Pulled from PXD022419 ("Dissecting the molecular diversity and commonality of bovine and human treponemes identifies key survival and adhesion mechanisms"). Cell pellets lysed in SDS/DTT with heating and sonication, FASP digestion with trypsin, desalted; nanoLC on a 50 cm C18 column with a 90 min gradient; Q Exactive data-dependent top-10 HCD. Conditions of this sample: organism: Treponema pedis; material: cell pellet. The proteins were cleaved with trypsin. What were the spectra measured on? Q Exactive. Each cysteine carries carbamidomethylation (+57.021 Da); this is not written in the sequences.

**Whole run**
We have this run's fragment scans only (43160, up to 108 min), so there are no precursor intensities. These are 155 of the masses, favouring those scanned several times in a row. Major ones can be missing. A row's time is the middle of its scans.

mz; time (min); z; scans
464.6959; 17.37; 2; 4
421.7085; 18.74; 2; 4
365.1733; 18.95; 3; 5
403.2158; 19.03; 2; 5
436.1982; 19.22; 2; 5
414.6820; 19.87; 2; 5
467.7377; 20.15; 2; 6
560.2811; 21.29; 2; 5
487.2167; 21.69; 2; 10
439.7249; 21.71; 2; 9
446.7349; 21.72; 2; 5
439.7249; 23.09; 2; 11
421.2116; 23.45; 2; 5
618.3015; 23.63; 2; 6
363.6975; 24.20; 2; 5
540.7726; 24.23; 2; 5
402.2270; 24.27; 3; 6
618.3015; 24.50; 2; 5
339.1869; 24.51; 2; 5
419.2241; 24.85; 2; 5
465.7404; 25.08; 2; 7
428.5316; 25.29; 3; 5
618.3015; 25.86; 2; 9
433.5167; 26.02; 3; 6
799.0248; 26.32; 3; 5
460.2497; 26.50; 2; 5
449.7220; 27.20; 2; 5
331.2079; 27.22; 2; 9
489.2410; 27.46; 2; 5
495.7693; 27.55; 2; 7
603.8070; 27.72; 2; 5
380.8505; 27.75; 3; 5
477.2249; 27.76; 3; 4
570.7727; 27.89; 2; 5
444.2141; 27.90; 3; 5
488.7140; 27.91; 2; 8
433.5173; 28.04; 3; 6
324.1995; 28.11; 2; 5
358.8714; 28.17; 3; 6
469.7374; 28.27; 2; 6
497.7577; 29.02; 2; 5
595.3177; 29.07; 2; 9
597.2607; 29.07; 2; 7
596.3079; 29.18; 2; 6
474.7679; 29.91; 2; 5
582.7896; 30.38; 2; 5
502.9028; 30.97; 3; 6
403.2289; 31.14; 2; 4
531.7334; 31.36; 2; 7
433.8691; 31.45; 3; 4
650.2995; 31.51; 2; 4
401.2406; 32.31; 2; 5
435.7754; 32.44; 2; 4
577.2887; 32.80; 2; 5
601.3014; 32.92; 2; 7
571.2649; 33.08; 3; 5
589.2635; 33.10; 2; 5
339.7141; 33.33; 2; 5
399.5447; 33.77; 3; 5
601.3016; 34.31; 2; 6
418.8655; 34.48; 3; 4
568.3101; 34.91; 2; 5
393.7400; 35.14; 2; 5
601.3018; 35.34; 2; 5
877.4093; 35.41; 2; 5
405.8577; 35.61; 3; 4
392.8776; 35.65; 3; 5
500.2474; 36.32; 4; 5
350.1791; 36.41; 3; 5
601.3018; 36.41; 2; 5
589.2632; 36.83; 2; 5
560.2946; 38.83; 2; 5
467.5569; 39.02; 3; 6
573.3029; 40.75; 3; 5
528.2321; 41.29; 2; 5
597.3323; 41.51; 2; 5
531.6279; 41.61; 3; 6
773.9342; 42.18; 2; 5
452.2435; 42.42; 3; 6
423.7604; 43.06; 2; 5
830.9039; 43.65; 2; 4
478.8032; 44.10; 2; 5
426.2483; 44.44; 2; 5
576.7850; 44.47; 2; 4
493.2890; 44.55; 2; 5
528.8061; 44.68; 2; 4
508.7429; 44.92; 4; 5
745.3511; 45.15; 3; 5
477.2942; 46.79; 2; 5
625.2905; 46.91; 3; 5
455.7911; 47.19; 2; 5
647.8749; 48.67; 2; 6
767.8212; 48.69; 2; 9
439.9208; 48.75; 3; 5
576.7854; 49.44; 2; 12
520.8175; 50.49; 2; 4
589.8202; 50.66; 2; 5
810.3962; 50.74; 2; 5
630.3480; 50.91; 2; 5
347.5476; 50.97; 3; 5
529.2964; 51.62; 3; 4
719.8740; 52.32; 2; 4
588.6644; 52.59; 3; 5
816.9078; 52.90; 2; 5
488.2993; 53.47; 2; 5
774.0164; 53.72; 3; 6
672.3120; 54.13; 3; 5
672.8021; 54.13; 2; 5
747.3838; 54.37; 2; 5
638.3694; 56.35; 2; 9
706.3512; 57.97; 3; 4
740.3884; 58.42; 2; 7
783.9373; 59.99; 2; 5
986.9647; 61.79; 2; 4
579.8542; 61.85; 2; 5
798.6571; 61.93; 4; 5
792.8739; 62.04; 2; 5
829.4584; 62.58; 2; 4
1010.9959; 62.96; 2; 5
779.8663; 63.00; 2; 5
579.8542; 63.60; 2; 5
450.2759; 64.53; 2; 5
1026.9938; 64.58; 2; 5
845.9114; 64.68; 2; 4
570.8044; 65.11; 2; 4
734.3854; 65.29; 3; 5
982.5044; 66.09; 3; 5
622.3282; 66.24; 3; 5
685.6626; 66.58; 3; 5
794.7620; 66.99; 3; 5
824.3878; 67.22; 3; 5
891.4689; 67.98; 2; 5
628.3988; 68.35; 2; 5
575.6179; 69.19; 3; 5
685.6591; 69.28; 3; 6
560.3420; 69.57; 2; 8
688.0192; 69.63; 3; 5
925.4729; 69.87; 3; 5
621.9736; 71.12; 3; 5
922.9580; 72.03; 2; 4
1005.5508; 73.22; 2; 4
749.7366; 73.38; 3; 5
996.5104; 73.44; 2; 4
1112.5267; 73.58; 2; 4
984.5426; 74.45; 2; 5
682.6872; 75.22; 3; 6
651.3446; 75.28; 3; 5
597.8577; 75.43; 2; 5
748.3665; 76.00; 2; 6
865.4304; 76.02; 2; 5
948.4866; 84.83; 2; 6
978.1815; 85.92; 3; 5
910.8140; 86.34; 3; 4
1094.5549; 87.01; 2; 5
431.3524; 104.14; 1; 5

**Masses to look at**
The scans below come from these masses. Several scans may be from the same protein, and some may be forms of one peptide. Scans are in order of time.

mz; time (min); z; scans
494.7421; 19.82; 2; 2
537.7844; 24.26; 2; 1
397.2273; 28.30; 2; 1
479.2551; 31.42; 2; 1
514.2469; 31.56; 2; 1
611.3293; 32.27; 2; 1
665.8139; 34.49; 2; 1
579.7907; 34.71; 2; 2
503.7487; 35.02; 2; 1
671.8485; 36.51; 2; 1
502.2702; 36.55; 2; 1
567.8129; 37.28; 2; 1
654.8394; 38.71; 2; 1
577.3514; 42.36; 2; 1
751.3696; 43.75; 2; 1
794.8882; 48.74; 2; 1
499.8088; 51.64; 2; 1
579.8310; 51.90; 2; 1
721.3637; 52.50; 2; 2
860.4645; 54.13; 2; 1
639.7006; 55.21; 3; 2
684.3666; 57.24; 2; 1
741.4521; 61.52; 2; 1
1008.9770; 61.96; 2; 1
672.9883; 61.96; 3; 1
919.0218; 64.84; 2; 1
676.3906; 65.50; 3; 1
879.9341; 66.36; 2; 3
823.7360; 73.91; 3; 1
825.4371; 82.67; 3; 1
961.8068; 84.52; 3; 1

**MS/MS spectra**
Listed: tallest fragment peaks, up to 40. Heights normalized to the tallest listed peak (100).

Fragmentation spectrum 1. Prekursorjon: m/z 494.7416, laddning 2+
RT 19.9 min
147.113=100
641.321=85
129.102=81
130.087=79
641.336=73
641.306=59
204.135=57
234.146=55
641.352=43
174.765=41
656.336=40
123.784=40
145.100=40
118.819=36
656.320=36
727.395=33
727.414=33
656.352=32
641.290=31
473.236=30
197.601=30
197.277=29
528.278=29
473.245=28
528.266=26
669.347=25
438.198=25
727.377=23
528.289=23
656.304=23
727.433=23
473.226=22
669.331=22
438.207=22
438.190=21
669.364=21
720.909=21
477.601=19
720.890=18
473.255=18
Peaks accounted for: no assignments
Possible peptides: unassigned

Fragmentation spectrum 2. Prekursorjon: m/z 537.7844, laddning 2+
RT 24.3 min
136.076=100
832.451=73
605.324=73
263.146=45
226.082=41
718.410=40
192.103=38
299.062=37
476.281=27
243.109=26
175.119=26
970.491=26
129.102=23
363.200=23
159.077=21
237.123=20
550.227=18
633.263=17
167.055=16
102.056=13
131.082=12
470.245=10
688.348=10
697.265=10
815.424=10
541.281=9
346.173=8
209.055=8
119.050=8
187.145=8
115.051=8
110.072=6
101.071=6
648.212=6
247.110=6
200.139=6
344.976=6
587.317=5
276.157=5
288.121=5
Peaks accounted for: imm(Q) at 101.071, imm(E) at 102.056, y1 at 175.119, b2-NH3 at 226.082, b2 at 243.109, y3-NH3 at 346.173, y3 at 363.200, b4 at 470.245, y4 at 476.281, y5-H2O at 587.317, y5 at 605.324, y6 at 718.410, y7-NH3 at 815.424, y7 at 832.451
Possible peptides:
#1 NQNIEITSR - 0.99
From: NHL repeat-containing protein (TPE_1926, S5ZVR2, Treponema pedis)

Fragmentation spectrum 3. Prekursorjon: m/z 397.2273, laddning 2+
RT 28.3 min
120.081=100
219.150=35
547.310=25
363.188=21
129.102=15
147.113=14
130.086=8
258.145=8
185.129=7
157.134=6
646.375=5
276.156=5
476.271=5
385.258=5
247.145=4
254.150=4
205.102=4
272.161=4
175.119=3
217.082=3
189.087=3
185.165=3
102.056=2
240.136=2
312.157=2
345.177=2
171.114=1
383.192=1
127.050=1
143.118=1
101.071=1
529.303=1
Peaks accounted for: imm(E) at 102.056, imm(F) at 120.081, y1-H2O at 129.102, y1-NH3 at 130.086, internal VA-CO at 143.118, y1 at 147.113, internal AL-CO at 157.134, internal VA at 171.114, internal AL at 185.129, internal SE-CO at 189.087, internal SE at 217.082, a2 at 219.150, b2 at 247.145, internal ALS-H2O at 254.150, y2-H2O at 258.145, internal ALS at 272.161, y2 at 276.156, y3-H2O at 345.177, y3 at 363.188, y4 at 476.271, y5-H2O at 529.303, y5 at 547.310, y6 at 646.375
Possible peptides:
#1 FVALSEK - 0.99
From: Motility protein A (motA, S5ZYH7, Treponema pedis)

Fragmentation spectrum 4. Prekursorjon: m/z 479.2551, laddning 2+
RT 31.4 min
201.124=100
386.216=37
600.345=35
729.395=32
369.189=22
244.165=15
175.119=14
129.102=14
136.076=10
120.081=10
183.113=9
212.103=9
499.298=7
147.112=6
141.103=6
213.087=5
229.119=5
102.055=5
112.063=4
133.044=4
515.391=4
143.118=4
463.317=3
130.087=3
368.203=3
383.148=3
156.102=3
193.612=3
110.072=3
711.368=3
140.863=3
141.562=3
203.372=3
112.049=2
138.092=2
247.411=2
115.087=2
Peaks accounted for: imm(E) at 102.055, y1 at 175.119, a2 at 201.124, internal PN at 212.103, b2 at 229.119, y3-H2O at 368.203, y3-NH3 at 369.189, y3 at 386.216, y4 at 499.298, y5 at 600.345, y6 at 729.395
Possible peptides:
#1 DLETIPNR - 0.99
From: NHL repeat-containing protein (TPE_1926, S5ZVR2, Treponema pedis)

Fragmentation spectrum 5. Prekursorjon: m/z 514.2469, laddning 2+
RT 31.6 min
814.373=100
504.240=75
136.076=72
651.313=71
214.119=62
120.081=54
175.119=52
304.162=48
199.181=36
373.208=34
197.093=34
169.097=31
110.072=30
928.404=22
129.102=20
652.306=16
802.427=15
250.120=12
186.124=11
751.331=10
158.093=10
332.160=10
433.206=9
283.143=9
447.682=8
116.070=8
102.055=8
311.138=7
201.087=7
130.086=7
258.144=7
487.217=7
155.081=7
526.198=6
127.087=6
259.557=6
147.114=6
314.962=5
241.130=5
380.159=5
Peaks accounted for: imm(E) at 102.055, imm(F) at 120.081, imm(Y) at 136.076, y1-NH3 at 158.093, y1 at 175.119, a2 at 186.124, b2-NH3 at 197.093, internal AE at 201.087, b2 at 214.119, internal YF-CO at 283.143, y2 at 304.162, internal YF at 311.138, y3 at 433.206, y4-NH3 at 487.217, y4 at 504.240, y5 at 651.313, y6 at 814.373, y7 at 928.404
Possible peptides:
#1 VNYFAEER - 0.99
From: Sarcosine reductase complex component B subunitalpha (TPE_0160, S6A2H8, Treponema pedis)

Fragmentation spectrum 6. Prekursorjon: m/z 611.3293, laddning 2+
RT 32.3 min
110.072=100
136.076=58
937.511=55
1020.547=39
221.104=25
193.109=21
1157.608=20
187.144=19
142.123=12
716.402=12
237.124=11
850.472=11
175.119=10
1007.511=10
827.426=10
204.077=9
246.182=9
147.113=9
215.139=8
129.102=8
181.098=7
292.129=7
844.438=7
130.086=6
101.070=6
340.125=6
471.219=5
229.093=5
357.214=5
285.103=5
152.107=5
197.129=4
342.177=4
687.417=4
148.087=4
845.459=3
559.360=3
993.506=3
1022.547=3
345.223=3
Peaks accounted for: imm(Q) at 101.070, y1-H2O at 129.102, y1-NH3 at 130.086, imm(Y) at 136.076, y1 at 147.113, a2 at 187.144, b2-H2O at 197.129, b2 at 215.139, y2 at 246.182, internal NNL at 342.177, y3-H2O at 357.214, internal NNLE at 471.219, y6 at 716.402, y7-NH3 at 827.426, y7 at 844.438, y8 at 1007.511
Possible peptides:
#1 LTYQNNLEVK - 0.99
From: Motility protein A (motA, S5ZYH7, Treponema pedis)
Another precursor seems to contribute: HM[Oxidation]SYQTLGLR (2+, m/z 611.31): y1 at 175.119, b2 at 285.103, y3 at 345.223, y5 at 559.360, y6 at 687.417, y8 at 937.511

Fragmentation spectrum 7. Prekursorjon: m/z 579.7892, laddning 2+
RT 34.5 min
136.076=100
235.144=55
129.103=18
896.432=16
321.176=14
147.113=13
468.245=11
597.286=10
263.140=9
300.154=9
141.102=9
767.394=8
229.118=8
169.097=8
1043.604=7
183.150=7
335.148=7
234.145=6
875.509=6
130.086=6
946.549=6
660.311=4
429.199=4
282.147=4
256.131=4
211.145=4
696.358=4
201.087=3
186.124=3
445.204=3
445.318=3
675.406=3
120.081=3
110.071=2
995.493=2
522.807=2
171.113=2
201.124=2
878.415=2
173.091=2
Peaks accounted for: imm(F) at 120.081, y1-H2O at 129.103, y1-NH3 at 130.086, imm(Y) at 136.076, y1 at 147.113, internal AV at 171.113, internal EA-CO at 173.091, internal EA at 201.087, internal VE-CO at 201.124, internal VE at 229.118, y2 at 234.145, a2 at 235.144, b2 at 263.140, internal VEA-H2O at 282.147, internal VEA at 300.154, y3 at 321.176, internal EAVE at 429.199, b4-H2O at 445.204, y4 at 468.245, y5 at 597.286, y6 at 696.358, y7 at 767.394, y8-H2O at 878.415, y8 at 896.432, y9 at 995.493
Possible peptides:
#1 YVEAVEFSSK - 0.99
From: NHL repeat-containing protein (TPE_1926, S5ZVR2, Treponema pedis)

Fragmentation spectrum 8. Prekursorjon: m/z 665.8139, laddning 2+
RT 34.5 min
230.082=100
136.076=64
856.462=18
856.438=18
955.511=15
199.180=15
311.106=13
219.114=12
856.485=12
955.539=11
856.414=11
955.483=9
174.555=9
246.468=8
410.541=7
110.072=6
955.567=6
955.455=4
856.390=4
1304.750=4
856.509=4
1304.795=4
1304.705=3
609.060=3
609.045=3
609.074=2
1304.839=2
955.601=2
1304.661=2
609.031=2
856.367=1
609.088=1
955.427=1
Peaks accounted for: no assignments
Possible peptides: not identified

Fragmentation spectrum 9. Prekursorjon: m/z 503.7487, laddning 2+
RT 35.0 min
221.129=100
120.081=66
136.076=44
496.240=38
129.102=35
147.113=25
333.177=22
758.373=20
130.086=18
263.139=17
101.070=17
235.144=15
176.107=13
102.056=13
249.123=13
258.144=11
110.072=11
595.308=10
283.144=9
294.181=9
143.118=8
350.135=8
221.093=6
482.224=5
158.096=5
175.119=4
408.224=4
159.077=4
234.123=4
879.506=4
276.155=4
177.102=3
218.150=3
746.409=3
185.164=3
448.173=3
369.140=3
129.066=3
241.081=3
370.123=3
Peaks accounted for: imm(E) at 102.056, imm(F) at 120.081, y1-H2O at 129.102, y1-NH3 at 130.086, imm(Y) at 136.076, y1 at 147.113, internal YG at 221.093, a2 at 221.129, internal YV-CO at 235.144, b2 at 249.123, y2-H2O at 258.144, internal YV at 263.139, y2 at 276.155, y3 at 333.177, internal YGE at 350.135, y4 at 496.240, y5 at 595.308, y6 at 758.373
Possible peptides:
#1 TFYVYGEK - 0.99
From: NHL repeat-containing protein (TPE_1926, S5ZVR2, Treponema pedis)

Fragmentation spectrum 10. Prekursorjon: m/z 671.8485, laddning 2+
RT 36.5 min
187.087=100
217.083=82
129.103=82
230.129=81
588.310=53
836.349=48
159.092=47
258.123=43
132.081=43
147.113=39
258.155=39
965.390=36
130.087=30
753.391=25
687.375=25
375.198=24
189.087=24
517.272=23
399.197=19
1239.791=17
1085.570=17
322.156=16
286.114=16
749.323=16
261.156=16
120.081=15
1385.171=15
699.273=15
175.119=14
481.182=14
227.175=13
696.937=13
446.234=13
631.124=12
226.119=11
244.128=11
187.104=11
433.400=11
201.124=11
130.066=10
Peaks accounted for: y1-H2O at 129.103, y1-NH3 at 130.087, y1 at 147.113, imm(W) at 159.092, a2 at 230.129, y2-NH3 at 244.128, b2 at 258.123, y2 at 261.156, internal NGN at 286.114, y3 at 375.198, internal NGNL at 399.197, y4 at 446.234, y5 at 517.272, y6 at 588.310, y7 at 687.375, y11 at 1085.570
Possible peptides:
#1 AWNGNLVAAANNK - 0.99
From: NHL repeat-containing protein (TPE_1926, S5ZVR2, Treponema pedis)

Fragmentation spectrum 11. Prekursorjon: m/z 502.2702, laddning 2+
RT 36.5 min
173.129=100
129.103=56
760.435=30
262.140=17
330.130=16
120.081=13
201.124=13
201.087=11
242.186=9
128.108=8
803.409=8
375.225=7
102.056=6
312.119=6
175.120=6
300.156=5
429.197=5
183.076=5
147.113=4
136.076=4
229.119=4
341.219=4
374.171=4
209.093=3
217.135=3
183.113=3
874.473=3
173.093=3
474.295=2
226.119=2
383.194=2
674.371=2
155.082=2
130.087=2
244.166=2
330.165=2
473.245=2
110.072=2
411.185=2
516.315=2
Peaks accounted for: imm(E) at 102.056, internal EA-CO at 173.093, a2 at 173.129, internal EA-H2O at 183.076, b2-H2O at 183.113, internal EA at 201.087, b2 at 201.124, internal EV at 229.119, internal LK at 242.186, y2 at 262.140, internal AEV at 300.156, internal EAE-H2O at 312.119, internal EAE at 330.130, b3 at 330.165, y3 at 375.225, b4-H2O at 383.194, internal EAEV at 429.197, y4 at 474.295, y6 at 674.371, y7 at 803.409
Possible peptides:
#1 SIEAEVLKD - 0.99
From: Motility protein A (motA, S5ZYH7, Treponema pedis)

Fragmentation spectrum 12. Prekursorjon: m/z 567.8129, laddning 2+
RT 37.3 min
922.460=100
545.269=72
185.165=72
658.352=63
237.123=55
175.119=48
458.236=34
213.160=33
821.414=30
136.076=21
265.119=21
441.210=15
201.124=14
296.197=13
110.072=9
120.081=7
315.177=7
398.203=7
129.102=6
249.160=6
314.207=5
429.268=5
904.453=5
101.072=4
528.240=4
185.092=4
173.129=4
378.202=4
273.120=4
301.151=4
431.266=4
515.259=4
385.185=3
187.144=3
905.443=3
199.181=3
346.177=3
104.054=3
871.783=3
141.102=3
Peaks accounted for: imm(Y) at 136.076, internal VT-CO at 173.129, y1 at 175.119, internal SP at 185.092, a2 at 185.165, internal VT at 201.124, b2 at 213.160, internal TY-CO at 237.123, internal TY at 265.119, y2-NH3 at 273.120, b3-H2O at 296.197, b3 at 314.207, internal TYL at 378.202, y4-NH3 at 441.210, y4 at 458.236, y5-NH3 at 528.240, y5 at 545.269, y6 at 658.352, y7 at 821.414, y8-H2O at 904.453, y8-NH3 at 905.443, y8 at 922.460
Possible peptides:
#1 LVTYLSPADR - 0.99
From: Motility protein A (motA, S5ZYH7, Treponema pedis)

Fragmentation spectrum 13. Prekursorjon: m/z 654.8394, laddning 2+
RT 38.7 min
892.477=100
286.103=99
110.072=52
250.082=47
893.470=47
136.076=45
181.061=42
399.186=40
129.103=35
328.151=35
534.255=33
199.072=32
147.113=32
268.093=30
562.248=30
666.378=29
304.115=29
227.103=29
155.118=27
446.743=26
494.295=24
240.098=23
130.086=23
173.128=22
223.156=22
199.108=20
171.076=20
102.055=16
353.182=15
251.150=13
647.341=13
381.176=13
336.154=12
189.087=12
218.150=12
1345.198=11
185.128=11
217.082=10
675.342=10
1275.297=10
Peaks accounted for: a1 at 102.055, y1-H2O at 129.103, y1-NH3 at 130.086, imm(Y) at 136.076, y1 at 147.113, internal LA at 185.128, a2 at 189.087, b2-H2O at 199.072, internal PE-CO at 199.108, b2 at 217.082, y2 at 218.150, internal PE at 227.103, b3-H2O at 286.103, b3 at 304.115, internal PET at 328.151, internal TAY at 336.154, b4-H2O at 399.186, y8++ at 446.743, y4 at 494.295, internal PETAY at 562.248, y6 at 666.378, y8 at 892.477
Possible peptides:
#1 ESSIPETAYLAK - 0.99
From: NHL repeat-containing protein (TPE_1926, S5ZVR2, Treponema pedis)

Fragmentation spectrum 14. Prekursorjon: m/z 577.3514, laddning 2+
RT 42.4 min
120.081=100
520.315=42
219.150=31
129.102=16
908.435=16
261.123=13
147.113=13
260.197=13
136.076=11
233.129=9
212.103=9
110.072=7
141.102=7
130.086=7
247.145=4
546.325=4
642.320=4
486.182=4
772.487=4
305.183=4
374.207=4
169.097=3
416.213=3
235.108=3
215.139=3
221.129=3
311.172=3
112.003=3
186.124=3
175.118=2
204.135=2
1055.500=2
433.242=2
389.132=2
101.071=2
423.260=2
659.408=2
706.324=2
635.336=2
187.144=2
Peaks accounted for: imm(Q) at 101.071, y1-H2O at 129.102, y1-NH3 at 130.086, a2 at 141.102, y1 at 147.113, b2 at 169.097, y2-H2O at 186.124, y2 at 204.135, y3 at 305.183, y4-NH3 at 416.213, y4 at 433.242, y5 at 546.325, y6 at 659.408, y7 at 772.487
Possible peptides:
#1 APNVLILQTGK - 0.90
From: a variant or close relative of Transcription-repair-coupling factor (mfd, A0A0B7H1N6, Treponema phagedenis)
Another precursor seems to contribute: VFGTDDPYLK (2+, m/z 577.79): b2 at 247.145, y2 at 260.197, y3 at 423.260, y4 at 520.315, y5 at 635.336, y8 at 908.435, y9 at 1055.500

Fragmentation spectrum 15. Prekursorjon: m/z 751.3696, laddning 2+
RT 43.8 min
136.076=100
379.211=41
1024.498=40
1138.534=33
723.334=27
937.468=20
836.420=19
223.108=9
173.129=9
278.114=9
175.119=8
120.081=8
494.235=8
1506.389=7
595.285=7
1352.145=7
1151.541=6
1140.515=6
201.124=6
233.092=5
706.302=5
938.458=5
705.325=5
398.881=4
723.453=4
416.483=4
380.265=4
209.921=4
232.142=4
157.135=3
Peaks accounted for: imm(F) at 120.081, imm(Y) at 136.076, a2 at 173.129, y1 at 175.119, b2 at 201.124, y2 at 232.142, internal YN at 278.114, y3 at 379.211, y4 at 494.235, y5 at 595.285, y6-H2O at 705.325, y6-NH3 at 706.302, y6 at 723.334, y7 at 836.420, y8 at 937.468, y9 at 1024.498, y10 at 1138.534
Possible peptides:
#1 LSYNSTLQTDFGR - 0.99
From: NHL repeat-containing protein (TPE_1926, S5ZVR2, Treponema pedis)

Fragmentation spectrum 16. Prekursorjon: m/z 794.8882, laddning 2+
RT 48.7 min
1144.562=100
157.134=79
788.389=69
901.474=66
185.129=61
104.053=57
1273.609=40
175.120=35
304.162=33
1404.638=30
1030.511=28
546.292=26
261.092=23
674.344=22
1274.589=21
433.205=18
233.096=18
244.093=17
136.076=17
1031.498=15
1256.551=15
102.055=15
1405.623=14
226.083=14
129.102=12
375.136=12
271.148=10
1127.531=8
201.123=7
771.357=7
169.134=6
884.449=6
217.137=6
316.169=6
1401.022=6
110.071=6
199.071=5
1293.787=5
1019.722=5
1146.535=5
Peaks accounted for: imm(E) at 102.055, imm(M) at 104.053, a2 at 157.134, y1 at 175.120, b2 at 185.129, internal EN-H2O at 226.083, internal ME-CO at 233.096, internal EN at 244.093, internal ME at 261.092, y2 at 304.162, b3 at 316.169, internal MEN at 375.136, y3 at 433.205, y4 at 546.292, y5 at 674.344, y6-NH3 at 771.357, y6 at 788.389, y7-NH3 at 884.449, y7 at 901.474, y8 at 1030.511, y9-NH3 at 1127.531, y9 at 1144.562, y10 at 1273.609, y11 at 1404.638
Possible peptides:
#1 ALMENELNQLEER - 0.99
From: Motility protein A (motA, S5ZYH7, Treponema pedis)

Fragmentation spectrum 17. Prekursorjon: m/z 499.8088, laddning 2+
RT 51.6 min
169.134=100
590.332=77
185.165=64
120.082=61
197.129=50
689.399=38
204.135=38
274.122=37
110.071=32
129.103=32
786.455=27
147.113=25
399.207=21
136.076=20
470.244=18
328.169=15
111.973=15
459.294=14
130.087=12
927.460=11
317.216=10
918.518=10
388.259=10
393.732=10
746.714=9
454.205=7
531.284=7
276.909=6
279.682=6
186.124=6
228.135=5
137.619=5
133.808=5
Peaks accounted for: y1-H2O at 129.103, y1-NH3 at 130.087, y1 at 147.113, internal PV-CO at 169.134, a2 at 185.165, y2-H2O at 186.124, internal PV at 197.129, y2 at 204.135, internal MAA at 274.122, y3 at 317.216, internal PVM at 328.169, y4 at 388.259, y8++ at 393.732, internal PVMA at 399.207, y5 at 459.294, internal PVMAA at 470.244, y6 at 590.332, y7 at 689.399, y8 at 786.455
Possible peptides:
#1 VLPVMAALGK - 0.99
From: Sarcosine reductase complex component B subunitalpha (TPE_0160, S6A2H8, Treponema pedis)

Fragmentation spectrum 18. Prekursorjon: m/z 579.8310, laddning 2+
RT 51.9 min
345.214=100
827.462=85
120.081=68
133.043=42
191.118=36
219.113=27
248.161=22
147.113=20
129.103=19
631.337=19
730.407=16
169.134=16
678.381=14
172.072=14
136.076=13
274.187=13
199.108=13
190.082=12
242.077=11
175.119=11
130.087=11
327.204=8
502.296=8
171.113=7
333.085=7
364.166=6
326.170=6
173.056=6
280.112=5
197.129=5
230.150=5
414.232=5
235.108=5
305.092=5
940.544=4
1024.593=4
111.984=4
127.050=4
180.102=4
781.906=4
Peaks accounted for: imm(F) at 120.081, internal PV-CO at 169.134, y1 at 175.119, a2 at 191.118, internal PV at 197.129, b2 at 219.113, y2 at 274.187, internal PVE at 326.170, y7++ at 414.232, y4 at 502.296, y5 at 631.337, y6 at 730.407, y7 at 827.462, y8 at 940.544
Possible peptides:
#1 AFLPVEVEVR - 0.99
From: NHL repeat-containing protein (TPE_1926, S5ZVR2, Treponema pedis)

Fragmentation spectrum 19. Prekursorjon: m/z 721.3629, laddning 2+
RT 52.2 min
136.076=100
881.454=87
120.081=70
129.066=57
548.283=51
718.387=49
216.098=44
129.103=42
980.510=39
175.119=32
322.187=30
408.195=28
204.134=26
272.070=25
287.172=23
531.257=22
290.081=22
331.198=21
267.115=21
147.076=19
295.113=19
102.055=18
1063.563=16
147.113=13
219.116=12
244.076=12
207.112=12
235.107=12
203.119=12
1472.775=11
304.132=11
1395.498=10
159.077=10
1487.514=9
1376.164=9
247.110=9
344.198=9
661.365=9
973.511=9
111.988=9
Peaks accounted for: imm(E) at 102.055, imm(F) at 120.081, imm(Y) at 136.076, b2 at 159.077, y1 at 175.119, b3 at 216.098, internal VM[Oxidation]-CO at 219.116, internal VM[Oxidation] at 247.110, internal GVM[Oxidation] at 304.132, y2 at 322.187, y4-NH3 at 531.257, y4 at 548.283, y5 at 661.365, y6 at 718.387, y7 at 881.454, y8 at 980.510, y9-CH4SO at 1063.563
Possible peptides:
#1 TGGVM[Oxidation]VYGIPEFR - 0.99
From: NADPH-dependent glutamate synthase (sudA, A0A0B7GTF1, Treponema phagedenis)

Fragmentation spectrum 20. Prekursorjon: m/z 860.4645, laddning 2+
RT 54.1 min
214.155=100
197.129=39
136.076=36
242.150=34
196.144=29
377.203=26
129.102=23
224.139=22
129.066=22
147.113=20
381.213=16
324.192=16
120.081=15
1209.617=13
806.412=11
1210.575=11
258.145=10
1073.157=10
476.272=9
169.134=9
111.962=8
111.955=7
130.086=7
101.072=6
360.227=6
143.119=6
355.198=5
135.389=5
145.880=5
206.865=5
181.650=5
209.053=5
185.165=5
Peaks accounted for: a1 at 101.072, imm(F) at 120.081, y1-H2O at 129.102, y1-NH3 at 130.086, y1 at 147.113, a2 at 214.155, b2-H2O at 224.139, b2 at 242.150, y2-H2O at 258.145, b3-NH3 at 324.192, internal FIV at 360.227, y3 at 377.203, b4-NH3 at 381.213, y4 at 476.272, y10 at 1209.617
Possible peptides:
#1 QIVGLTEENFIVTEK - 0.90
From: NHL repeat-containing protein (TPE_1926, S5ZVR2, Treponema pedis)

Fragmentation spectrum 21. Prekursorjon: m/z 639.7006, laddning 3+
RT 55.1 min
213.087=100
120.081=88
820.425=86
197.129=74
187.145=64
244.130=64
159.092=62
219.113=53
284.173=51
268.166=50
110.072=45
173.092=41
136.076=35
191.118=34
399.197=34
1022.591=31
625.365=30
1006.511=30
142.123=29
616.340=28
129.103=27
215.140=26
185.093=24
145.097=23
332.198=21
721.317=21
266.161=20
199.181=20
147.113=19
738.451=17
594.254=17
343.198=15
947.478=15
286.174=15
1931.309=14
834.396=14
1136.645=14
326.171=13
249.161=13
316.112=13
Peaks accounted for: imm(H) at 110.072, y1-H2O at 129.103, y1 at 147.113, a2 at 187.145, b2-H2O at 197.129, b2 at 215.140, internal TAA at 244.130, y2-H2O at 266.161, b3-H2O at 268.166, y2 at 284.173, b3 at 286.174, internal PDI at 326.171, internal TAAV at 343.198, y3 at 399.197, y5 at 625.365, y6 at 738.451, y9 at 1022.591, y10 at 1136.645
Possible peptides:
#1 ITAAVPDINGNLLLIDHK - 0.99
From: NHL repeat-containing protein (TPE_1926, S5ZVR2, Treponema pedis)

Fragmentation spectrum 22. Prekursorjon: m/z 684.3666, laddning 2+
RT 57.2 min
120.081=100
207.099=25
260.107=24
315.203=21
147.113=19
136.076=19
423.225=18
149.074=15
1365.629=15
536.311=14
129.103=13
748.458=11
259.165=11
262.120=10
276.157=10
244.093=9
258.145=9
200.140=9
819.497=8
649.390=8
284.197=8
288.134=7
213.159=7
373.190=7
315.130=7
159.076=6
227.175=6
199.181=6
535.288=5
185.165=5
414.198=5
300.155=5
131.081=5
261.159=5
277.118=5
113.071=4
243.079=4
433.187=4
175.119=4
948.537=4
Peaks accounted for: imm(F) at 120.081, y1-H2O at 129.103, a2 at 131.081, y1 at 147.113, b2 at 159.076, internal VI-CO at 185.165, internal IL-CO at 199.181, internal VI at 213.159, internal IL at 227.175, internal NE at 244.093, y2-H2O at 258.145, internal LF at 261.159, internal FN at 262.120, y2 at 276.157, internal FE at 277.118, internal AVI at 284.197, b3-H2O at 288.134, internal EAV at 300.155, internal NEA at 315.130, internal NEAV at 414.198, y3 at 423.225, y4 at 536.311, y5 at 649.390, y6 at 748.458, y7 at 819.497, y8 at 948.537
Possible peptides:
#1 GTFNEAVILFEK - 0.99
From: NHL repeat-containing protein (TPE_1926, S5ZVR2, Treponema pedis)

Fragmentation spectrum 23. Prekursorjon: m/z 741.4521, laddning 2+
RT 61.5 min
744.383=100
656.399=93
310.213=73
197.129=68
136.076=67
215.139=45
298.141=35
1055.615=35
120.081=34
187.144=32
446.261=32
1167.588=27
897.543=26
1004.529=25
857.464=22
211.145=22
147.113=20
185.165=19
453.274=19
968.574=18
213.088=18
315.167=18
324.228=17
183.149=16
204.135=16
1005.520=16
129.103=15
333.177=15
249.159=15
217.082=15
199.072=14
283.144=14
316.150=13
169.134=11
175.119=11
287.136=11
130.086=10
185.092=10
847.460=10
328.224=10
Peaks accounted for: y1-H2O at 129.103, y1-NH3 at 130.086, y1 at 147.113, internal LP-CO at 183.149, a2 at 187.144, b2-H2O at 197.129, y2 at 204.135, internal LP at 211.145, b2 at 215.139, internal SAGA at 287.136, b3-H2O at 310.213, y3-H2O at 315.167, y3-NH3 at 316.150, internal LPI at 324.228, b3 at 328.224, y3 at 333.177, y4 at 446.261, internal PILE at 453.274, y6 at 656.399, y9 at 897.543, y10 at 968.574, y11 at 1055.615
Possible peptides:
#1 ITLVSAGALPILEGK - 0.99
From: NHL repeat-containing protein (TPE_1926, S5ZVR2, Treponema pedis)

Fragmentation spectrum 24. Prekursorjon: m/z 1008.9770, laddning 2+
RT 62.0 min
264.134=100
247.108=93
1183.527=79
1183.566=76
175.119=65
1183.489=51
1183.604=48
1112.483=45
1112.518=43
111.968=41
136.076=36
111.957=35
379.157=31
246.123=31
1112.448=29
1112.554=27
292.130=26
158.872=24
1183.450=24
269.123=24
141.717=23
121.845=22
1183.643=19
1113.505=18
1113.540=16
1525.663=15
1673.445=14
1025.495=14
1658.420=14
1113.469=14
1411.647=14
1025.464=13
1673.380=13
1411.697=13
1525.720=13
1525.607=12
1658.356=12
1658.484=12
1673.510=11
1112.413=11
Peaks accounted for: imm(Y) at 136.076, y1 at 175.119, a2 at 264.134, b2 at 292.130, b3 at 379.157, y8 at 1025.495, y9 at 1112.518, y10 at 1183.566, y12 at 1411.647, y13 at 1525.720
Possible peptides:
#1 QYSLNDLASYMTNNNIR - 0.99
From: NHL repeat-containing protein (TPE_1926, S5ZVR2, Treponema pedis)

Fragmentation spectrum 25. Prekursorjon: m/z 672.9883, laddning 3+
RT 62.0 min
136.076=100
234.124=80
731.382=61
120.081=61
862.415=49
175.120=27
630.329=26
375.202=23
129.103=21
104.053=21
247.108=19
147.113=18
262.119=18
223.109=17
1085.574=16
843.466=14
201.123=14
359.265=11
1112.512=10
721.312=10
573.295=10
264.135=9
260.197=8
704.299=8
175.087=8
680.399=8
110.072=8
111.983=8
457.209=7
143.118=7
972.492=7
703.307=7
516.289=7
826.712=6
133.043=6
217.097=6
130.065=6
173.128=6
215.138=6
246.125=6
Peaks accounted for: imm(M) at 104.053, imm(Y) at 136.076, internal SL-CO at 173.128, y1 at 175.120, internal SL at 201.123, a2 at 264.135, y4 at 516.289, y5 at 630.329, b6-H2O at 703.307, b6-NH3 at 704.299, b6 at 721.312, y6 at 731.382, y7 at 862.415, y9 at 1112.512
Possible peptides:
#1 QYSLNDLASYMTNNNIR - 0.90
From: NHL repeat-containing protein (TPE_1926, S5ZVR2, Treponema pedis)

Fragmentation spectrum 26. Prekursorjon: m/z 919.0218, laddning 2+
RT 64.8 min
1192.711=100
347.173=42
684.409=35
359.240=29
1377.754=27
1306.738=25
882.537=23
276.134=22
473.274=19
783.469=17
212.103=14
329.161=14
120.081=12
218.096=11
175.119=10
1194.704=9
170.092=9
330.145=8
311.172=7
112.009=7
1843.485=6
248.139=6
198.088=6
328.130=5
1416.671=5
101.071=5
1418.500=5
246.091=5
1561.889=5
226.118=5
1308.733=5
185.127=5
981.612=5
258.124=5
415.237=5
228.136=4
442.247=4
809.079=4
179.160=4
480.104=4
Peaks accounted for: a1 at 101.071, imm(F) at 120.081, y1 at 175.119, internal AI at 185.127, internal NP at 212.103, a2 at 248.139, b2-H2O at 258.124, b2 at 276.134, internal PNV at 311.172, b3-H2O at 329.161, b3-NH3 at 330.145, b3 at 347.173, y3 at 359.240, b4-H2O at 442.247, y6 at 684.409, y7 at 783.469, y8 at 882.537, y9 at 981.612, y11 at 1192.711, y12 at 1306.738, y15 at 1561.889
Possible peptides:
#1 QFAIANPNVVVPLDALR - 0.99
From: Sarcosine reductase complex component B subunitalpha (TPE_0160, S6A2H8, Treponema pedis)

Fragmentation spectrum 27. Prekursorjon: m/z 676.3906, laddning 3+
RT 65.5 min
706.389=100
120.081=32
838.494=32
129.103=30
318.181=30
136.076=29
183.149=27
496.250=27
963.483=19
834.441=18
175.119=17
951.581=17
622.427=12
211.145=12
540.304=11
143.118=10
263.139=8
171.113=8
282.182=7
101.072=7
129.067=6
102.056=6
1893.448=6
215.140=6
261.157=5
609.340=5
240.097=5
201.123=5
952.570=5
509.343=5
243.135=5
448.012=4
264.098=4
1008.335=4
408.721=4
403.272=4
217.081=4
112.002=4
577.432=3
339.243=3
Peaks accounted for: imm(Q) at 101.072, imm(E) at 102.056, imm(Y) at 136.076, a2 at 143.118, b2 at 171.113, y1 at 175.119, internal PI-CO at 183.149, internal PI at 211.145, internal IT at 215.140, internal TD at 217.081, internal LE at 243.135, b3-NH3 at 282.182, y7-H2O++ at 408.721, y4 at 496.250, b5 at 509.343, internal PIITD at 540.304, y5 at 609.340, b6 at 622.427, y6 at 706.389, y7 at 834.441, b8 at 838.494, b9 at 951.581, y8 at 963.483
Possible peptides:
#1 GLKPIITDLLEQPIGTYR - 0.99
From: NHL repeat-containing protein (TPE_1926, S5ZVR2, Treponema pedis)

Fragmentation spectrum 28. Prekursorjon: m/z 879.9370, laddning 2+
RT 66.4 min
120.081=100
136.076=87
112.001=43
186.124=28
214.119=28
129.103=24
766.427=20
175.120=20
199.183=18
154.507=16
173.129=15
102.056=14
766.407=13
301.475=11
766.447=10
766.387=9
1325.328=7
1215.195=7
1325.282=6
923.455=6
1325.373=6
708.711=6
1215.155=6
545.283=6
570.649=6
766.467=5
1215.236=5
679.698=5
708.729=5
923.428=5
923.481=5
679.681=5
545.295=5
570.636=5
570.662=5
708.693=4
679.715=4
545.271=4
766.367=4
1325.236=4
Peaks accounted for: no assignments
Possible peptides: unassigned

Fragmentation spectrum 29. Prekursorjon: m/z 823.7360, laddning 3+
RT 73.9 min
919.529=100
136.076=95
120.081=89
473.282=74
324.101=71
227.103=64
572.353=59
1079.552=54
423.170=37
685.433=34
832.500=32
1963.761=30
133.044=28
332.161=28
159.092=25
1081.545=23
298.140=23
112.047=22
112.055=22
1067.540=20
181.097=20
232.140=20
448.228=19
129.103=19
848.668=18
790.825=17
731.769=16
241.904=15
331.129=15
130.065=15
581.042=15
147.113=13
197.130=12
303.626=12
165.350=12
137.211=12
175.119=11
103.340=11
Peaks accounted for: imm(F) at 120.081, imm(C(cam)) at 133.044, imm(Y) at 136.076, y1 at 175.119, internal PE at 227.103, y2 at 232.140, internal PEA at 298.140, b2 at 324.101, b3 at 423.170, y4 at 473.282, y5 at 572.353, y6 at 685.433, y7 at 832.500, y8 at 919.529, y9 at 1079.552
Possible peptides:
#1 YCVINTDNPEALCSFLVQLGR - 0.99
From: DUF2179 domain-containing protein (TPE_0239, S5ZRR8, Treponema pedis)

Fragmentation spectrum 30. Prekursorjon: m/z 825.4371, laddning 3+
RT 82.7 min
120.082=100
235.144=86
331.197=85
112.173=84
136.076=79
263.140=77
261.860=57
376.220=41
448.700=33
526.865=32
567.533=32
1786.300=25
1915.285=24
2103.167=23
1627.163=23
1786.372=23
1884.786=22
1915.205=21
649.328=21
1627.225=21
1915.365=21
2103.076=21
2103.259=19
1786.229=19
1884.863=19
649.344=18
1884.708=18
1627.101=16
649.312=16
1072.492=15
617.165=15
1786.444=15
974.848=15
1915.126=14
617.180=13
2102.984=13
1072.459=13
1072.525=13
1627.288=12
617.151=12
Peaks accounted for: imm(F) at 120.082, imm(Y) at 136.076, a2 at 235.144, b2 at 263.140, y3 at 331.197, b3 at 376.220, y6 at 649.328
Possible peptides:
#1 VYLIDTGFSTITELASLGNFPSK at M+1 - 0.55
From: NHL repeat-containing protein (TPE_1926, S5ZVR2, Treponema pedis), if the peptide is right

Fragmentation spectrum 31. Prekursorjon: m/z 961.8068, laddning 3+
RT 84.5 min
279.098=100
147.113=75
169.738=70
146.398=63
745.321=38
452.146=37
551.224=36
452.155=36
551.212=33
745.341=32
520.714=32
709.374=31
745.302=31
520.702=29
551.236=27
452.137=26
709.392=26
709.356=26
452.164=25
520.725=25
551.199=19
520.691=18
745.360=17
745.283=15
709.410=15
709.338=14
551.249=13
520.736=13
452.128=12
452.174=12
Peaks accounted for: no assignments
Possible peptides: none found

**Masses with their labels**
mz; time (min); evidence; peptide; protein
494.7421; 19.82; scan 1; unknown; -
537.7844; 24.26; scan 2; NQNIEITSR; NHL repeat-containing protein (S5ZVR2)
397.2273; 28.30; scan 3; FVALSEK; motA
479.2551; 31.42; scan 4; DLETIPNR; NHL repeat-containing protein (S5ZVR2)
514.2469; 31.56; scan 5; VNYFAEER; Sarcosine reductase complex component B subunitalpha (S6A2H8)
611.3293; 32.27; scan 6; LTYQNNLEVK; motA
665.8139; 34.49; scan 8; unknown; -
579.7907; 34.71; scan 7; YVEAVEFSSK; NHL repeat-containing protein (S5ZVR2)
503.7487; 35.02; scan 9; TFYVYGEK; NHL repeat-containing protein (S5ZVR2)
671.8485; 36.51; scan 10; AWNGNLVAAANNK; NHL repeat-containing protein (S5ZVR2)
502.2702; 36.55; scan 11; SIEAEVLKD; motA
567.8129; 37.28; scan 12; LVTYLSPADR; motA
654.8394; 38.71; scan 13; ESSIPETAYLAK; NHL repeat-containing protein (S5ZVR2)
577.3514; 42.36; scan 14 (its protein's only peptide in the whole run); APNVLILQTGK; a variant or close relative of mfd (rests on one peptide)
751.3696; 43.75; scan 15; LSYNSTLQTDFGR; NHL repeat-containing protein (S5ZVR2)
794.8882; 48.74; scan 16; ALMENELNQLEER; motA
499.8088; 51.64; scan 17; VLPVMAALGK; Sarcosine reductase complex component B subunitalpha (S6A2H8)
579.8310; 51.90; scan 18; AFLPVEVEVR; NHL repeat-containing protein (S5ZVR2)
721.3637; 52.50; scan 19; TGGVM[Oxidation]VYGIPEFR; sudA
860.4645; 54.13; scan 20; QIVGLTEENFIVTEK; NHL repeat-containing protein (S5ZVR2)
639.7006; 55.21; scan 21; ITAAVPDINGNLLLIDHK; NHL repeat-containing protein (S5ZVR2)
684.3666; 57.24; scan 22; GTFNEAVILFEK; NHL repeat-containing protein (S5ZVR2)
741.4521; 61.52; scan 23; ITLVSAGALPILEGK; NHL repeat-containing protein (S5ZVR2)
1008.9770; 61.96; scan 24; QYSLNDLASYMTNNNIR; NHL repeat-containing protein (S5ZVR2)
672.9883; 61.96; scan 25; QYSLNDLASYMTNNNIR; NHL repeat-containing protein (S5ZVR2)
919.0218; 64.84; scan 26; QFAIANPNVVVPLDALR; Sarcosine reductase complex component B subunitalpha (S6A2H8)
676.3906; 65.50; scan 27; GLKPIITDLLEQPIGTYR; NHL repeat-containing protein (S5ZVR2)
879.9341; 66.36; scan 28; unknown; -
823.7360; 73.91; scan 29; YCVINTDNPEALCSFLVQLGR; DUF2179 domain-containing protein (S5ZRR8)
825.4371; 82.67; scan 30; VYLIDTGFSTITELASLGNFPSK at M+1 (uncertain); NHL repeat-containing protein (S5ZVR2), if the peptide is right
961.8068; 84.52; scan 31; unknown; -

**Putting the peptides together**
- Scans 2, 4, 7, 9, 10, 13, 15, 18, 20, 21, 22, 23, 24, 25 and 27: 14 peptides of NHL repeat-containing protein (TPE_1926, S5ZVR2, Treponema pedis). These scans cover residues 61-72, 140-149, 344-356, 380-406, 442-456, 511-525, 530-537, 583-599, 608-619 and 625-673 of its 690 residues. Scan 30 may belong here too.
- Scans 3, 6, 11, 12 and 16: 5 peptides of Motility protein A (motA, S5ZYH7, Treponema pedis). These scans cover residues 80-86, 125-137, 206-215, 240-249 and 251-259 of its 259 residues.
- Scans 5, 17 and 26: 3 peptides of Sarcosine reductase complex component B subunitalpha (TPE_0160, S6A2H8, Treponema pedis). These scans cover residues 147-156, 179-186 and 281-297 of its 349 residues.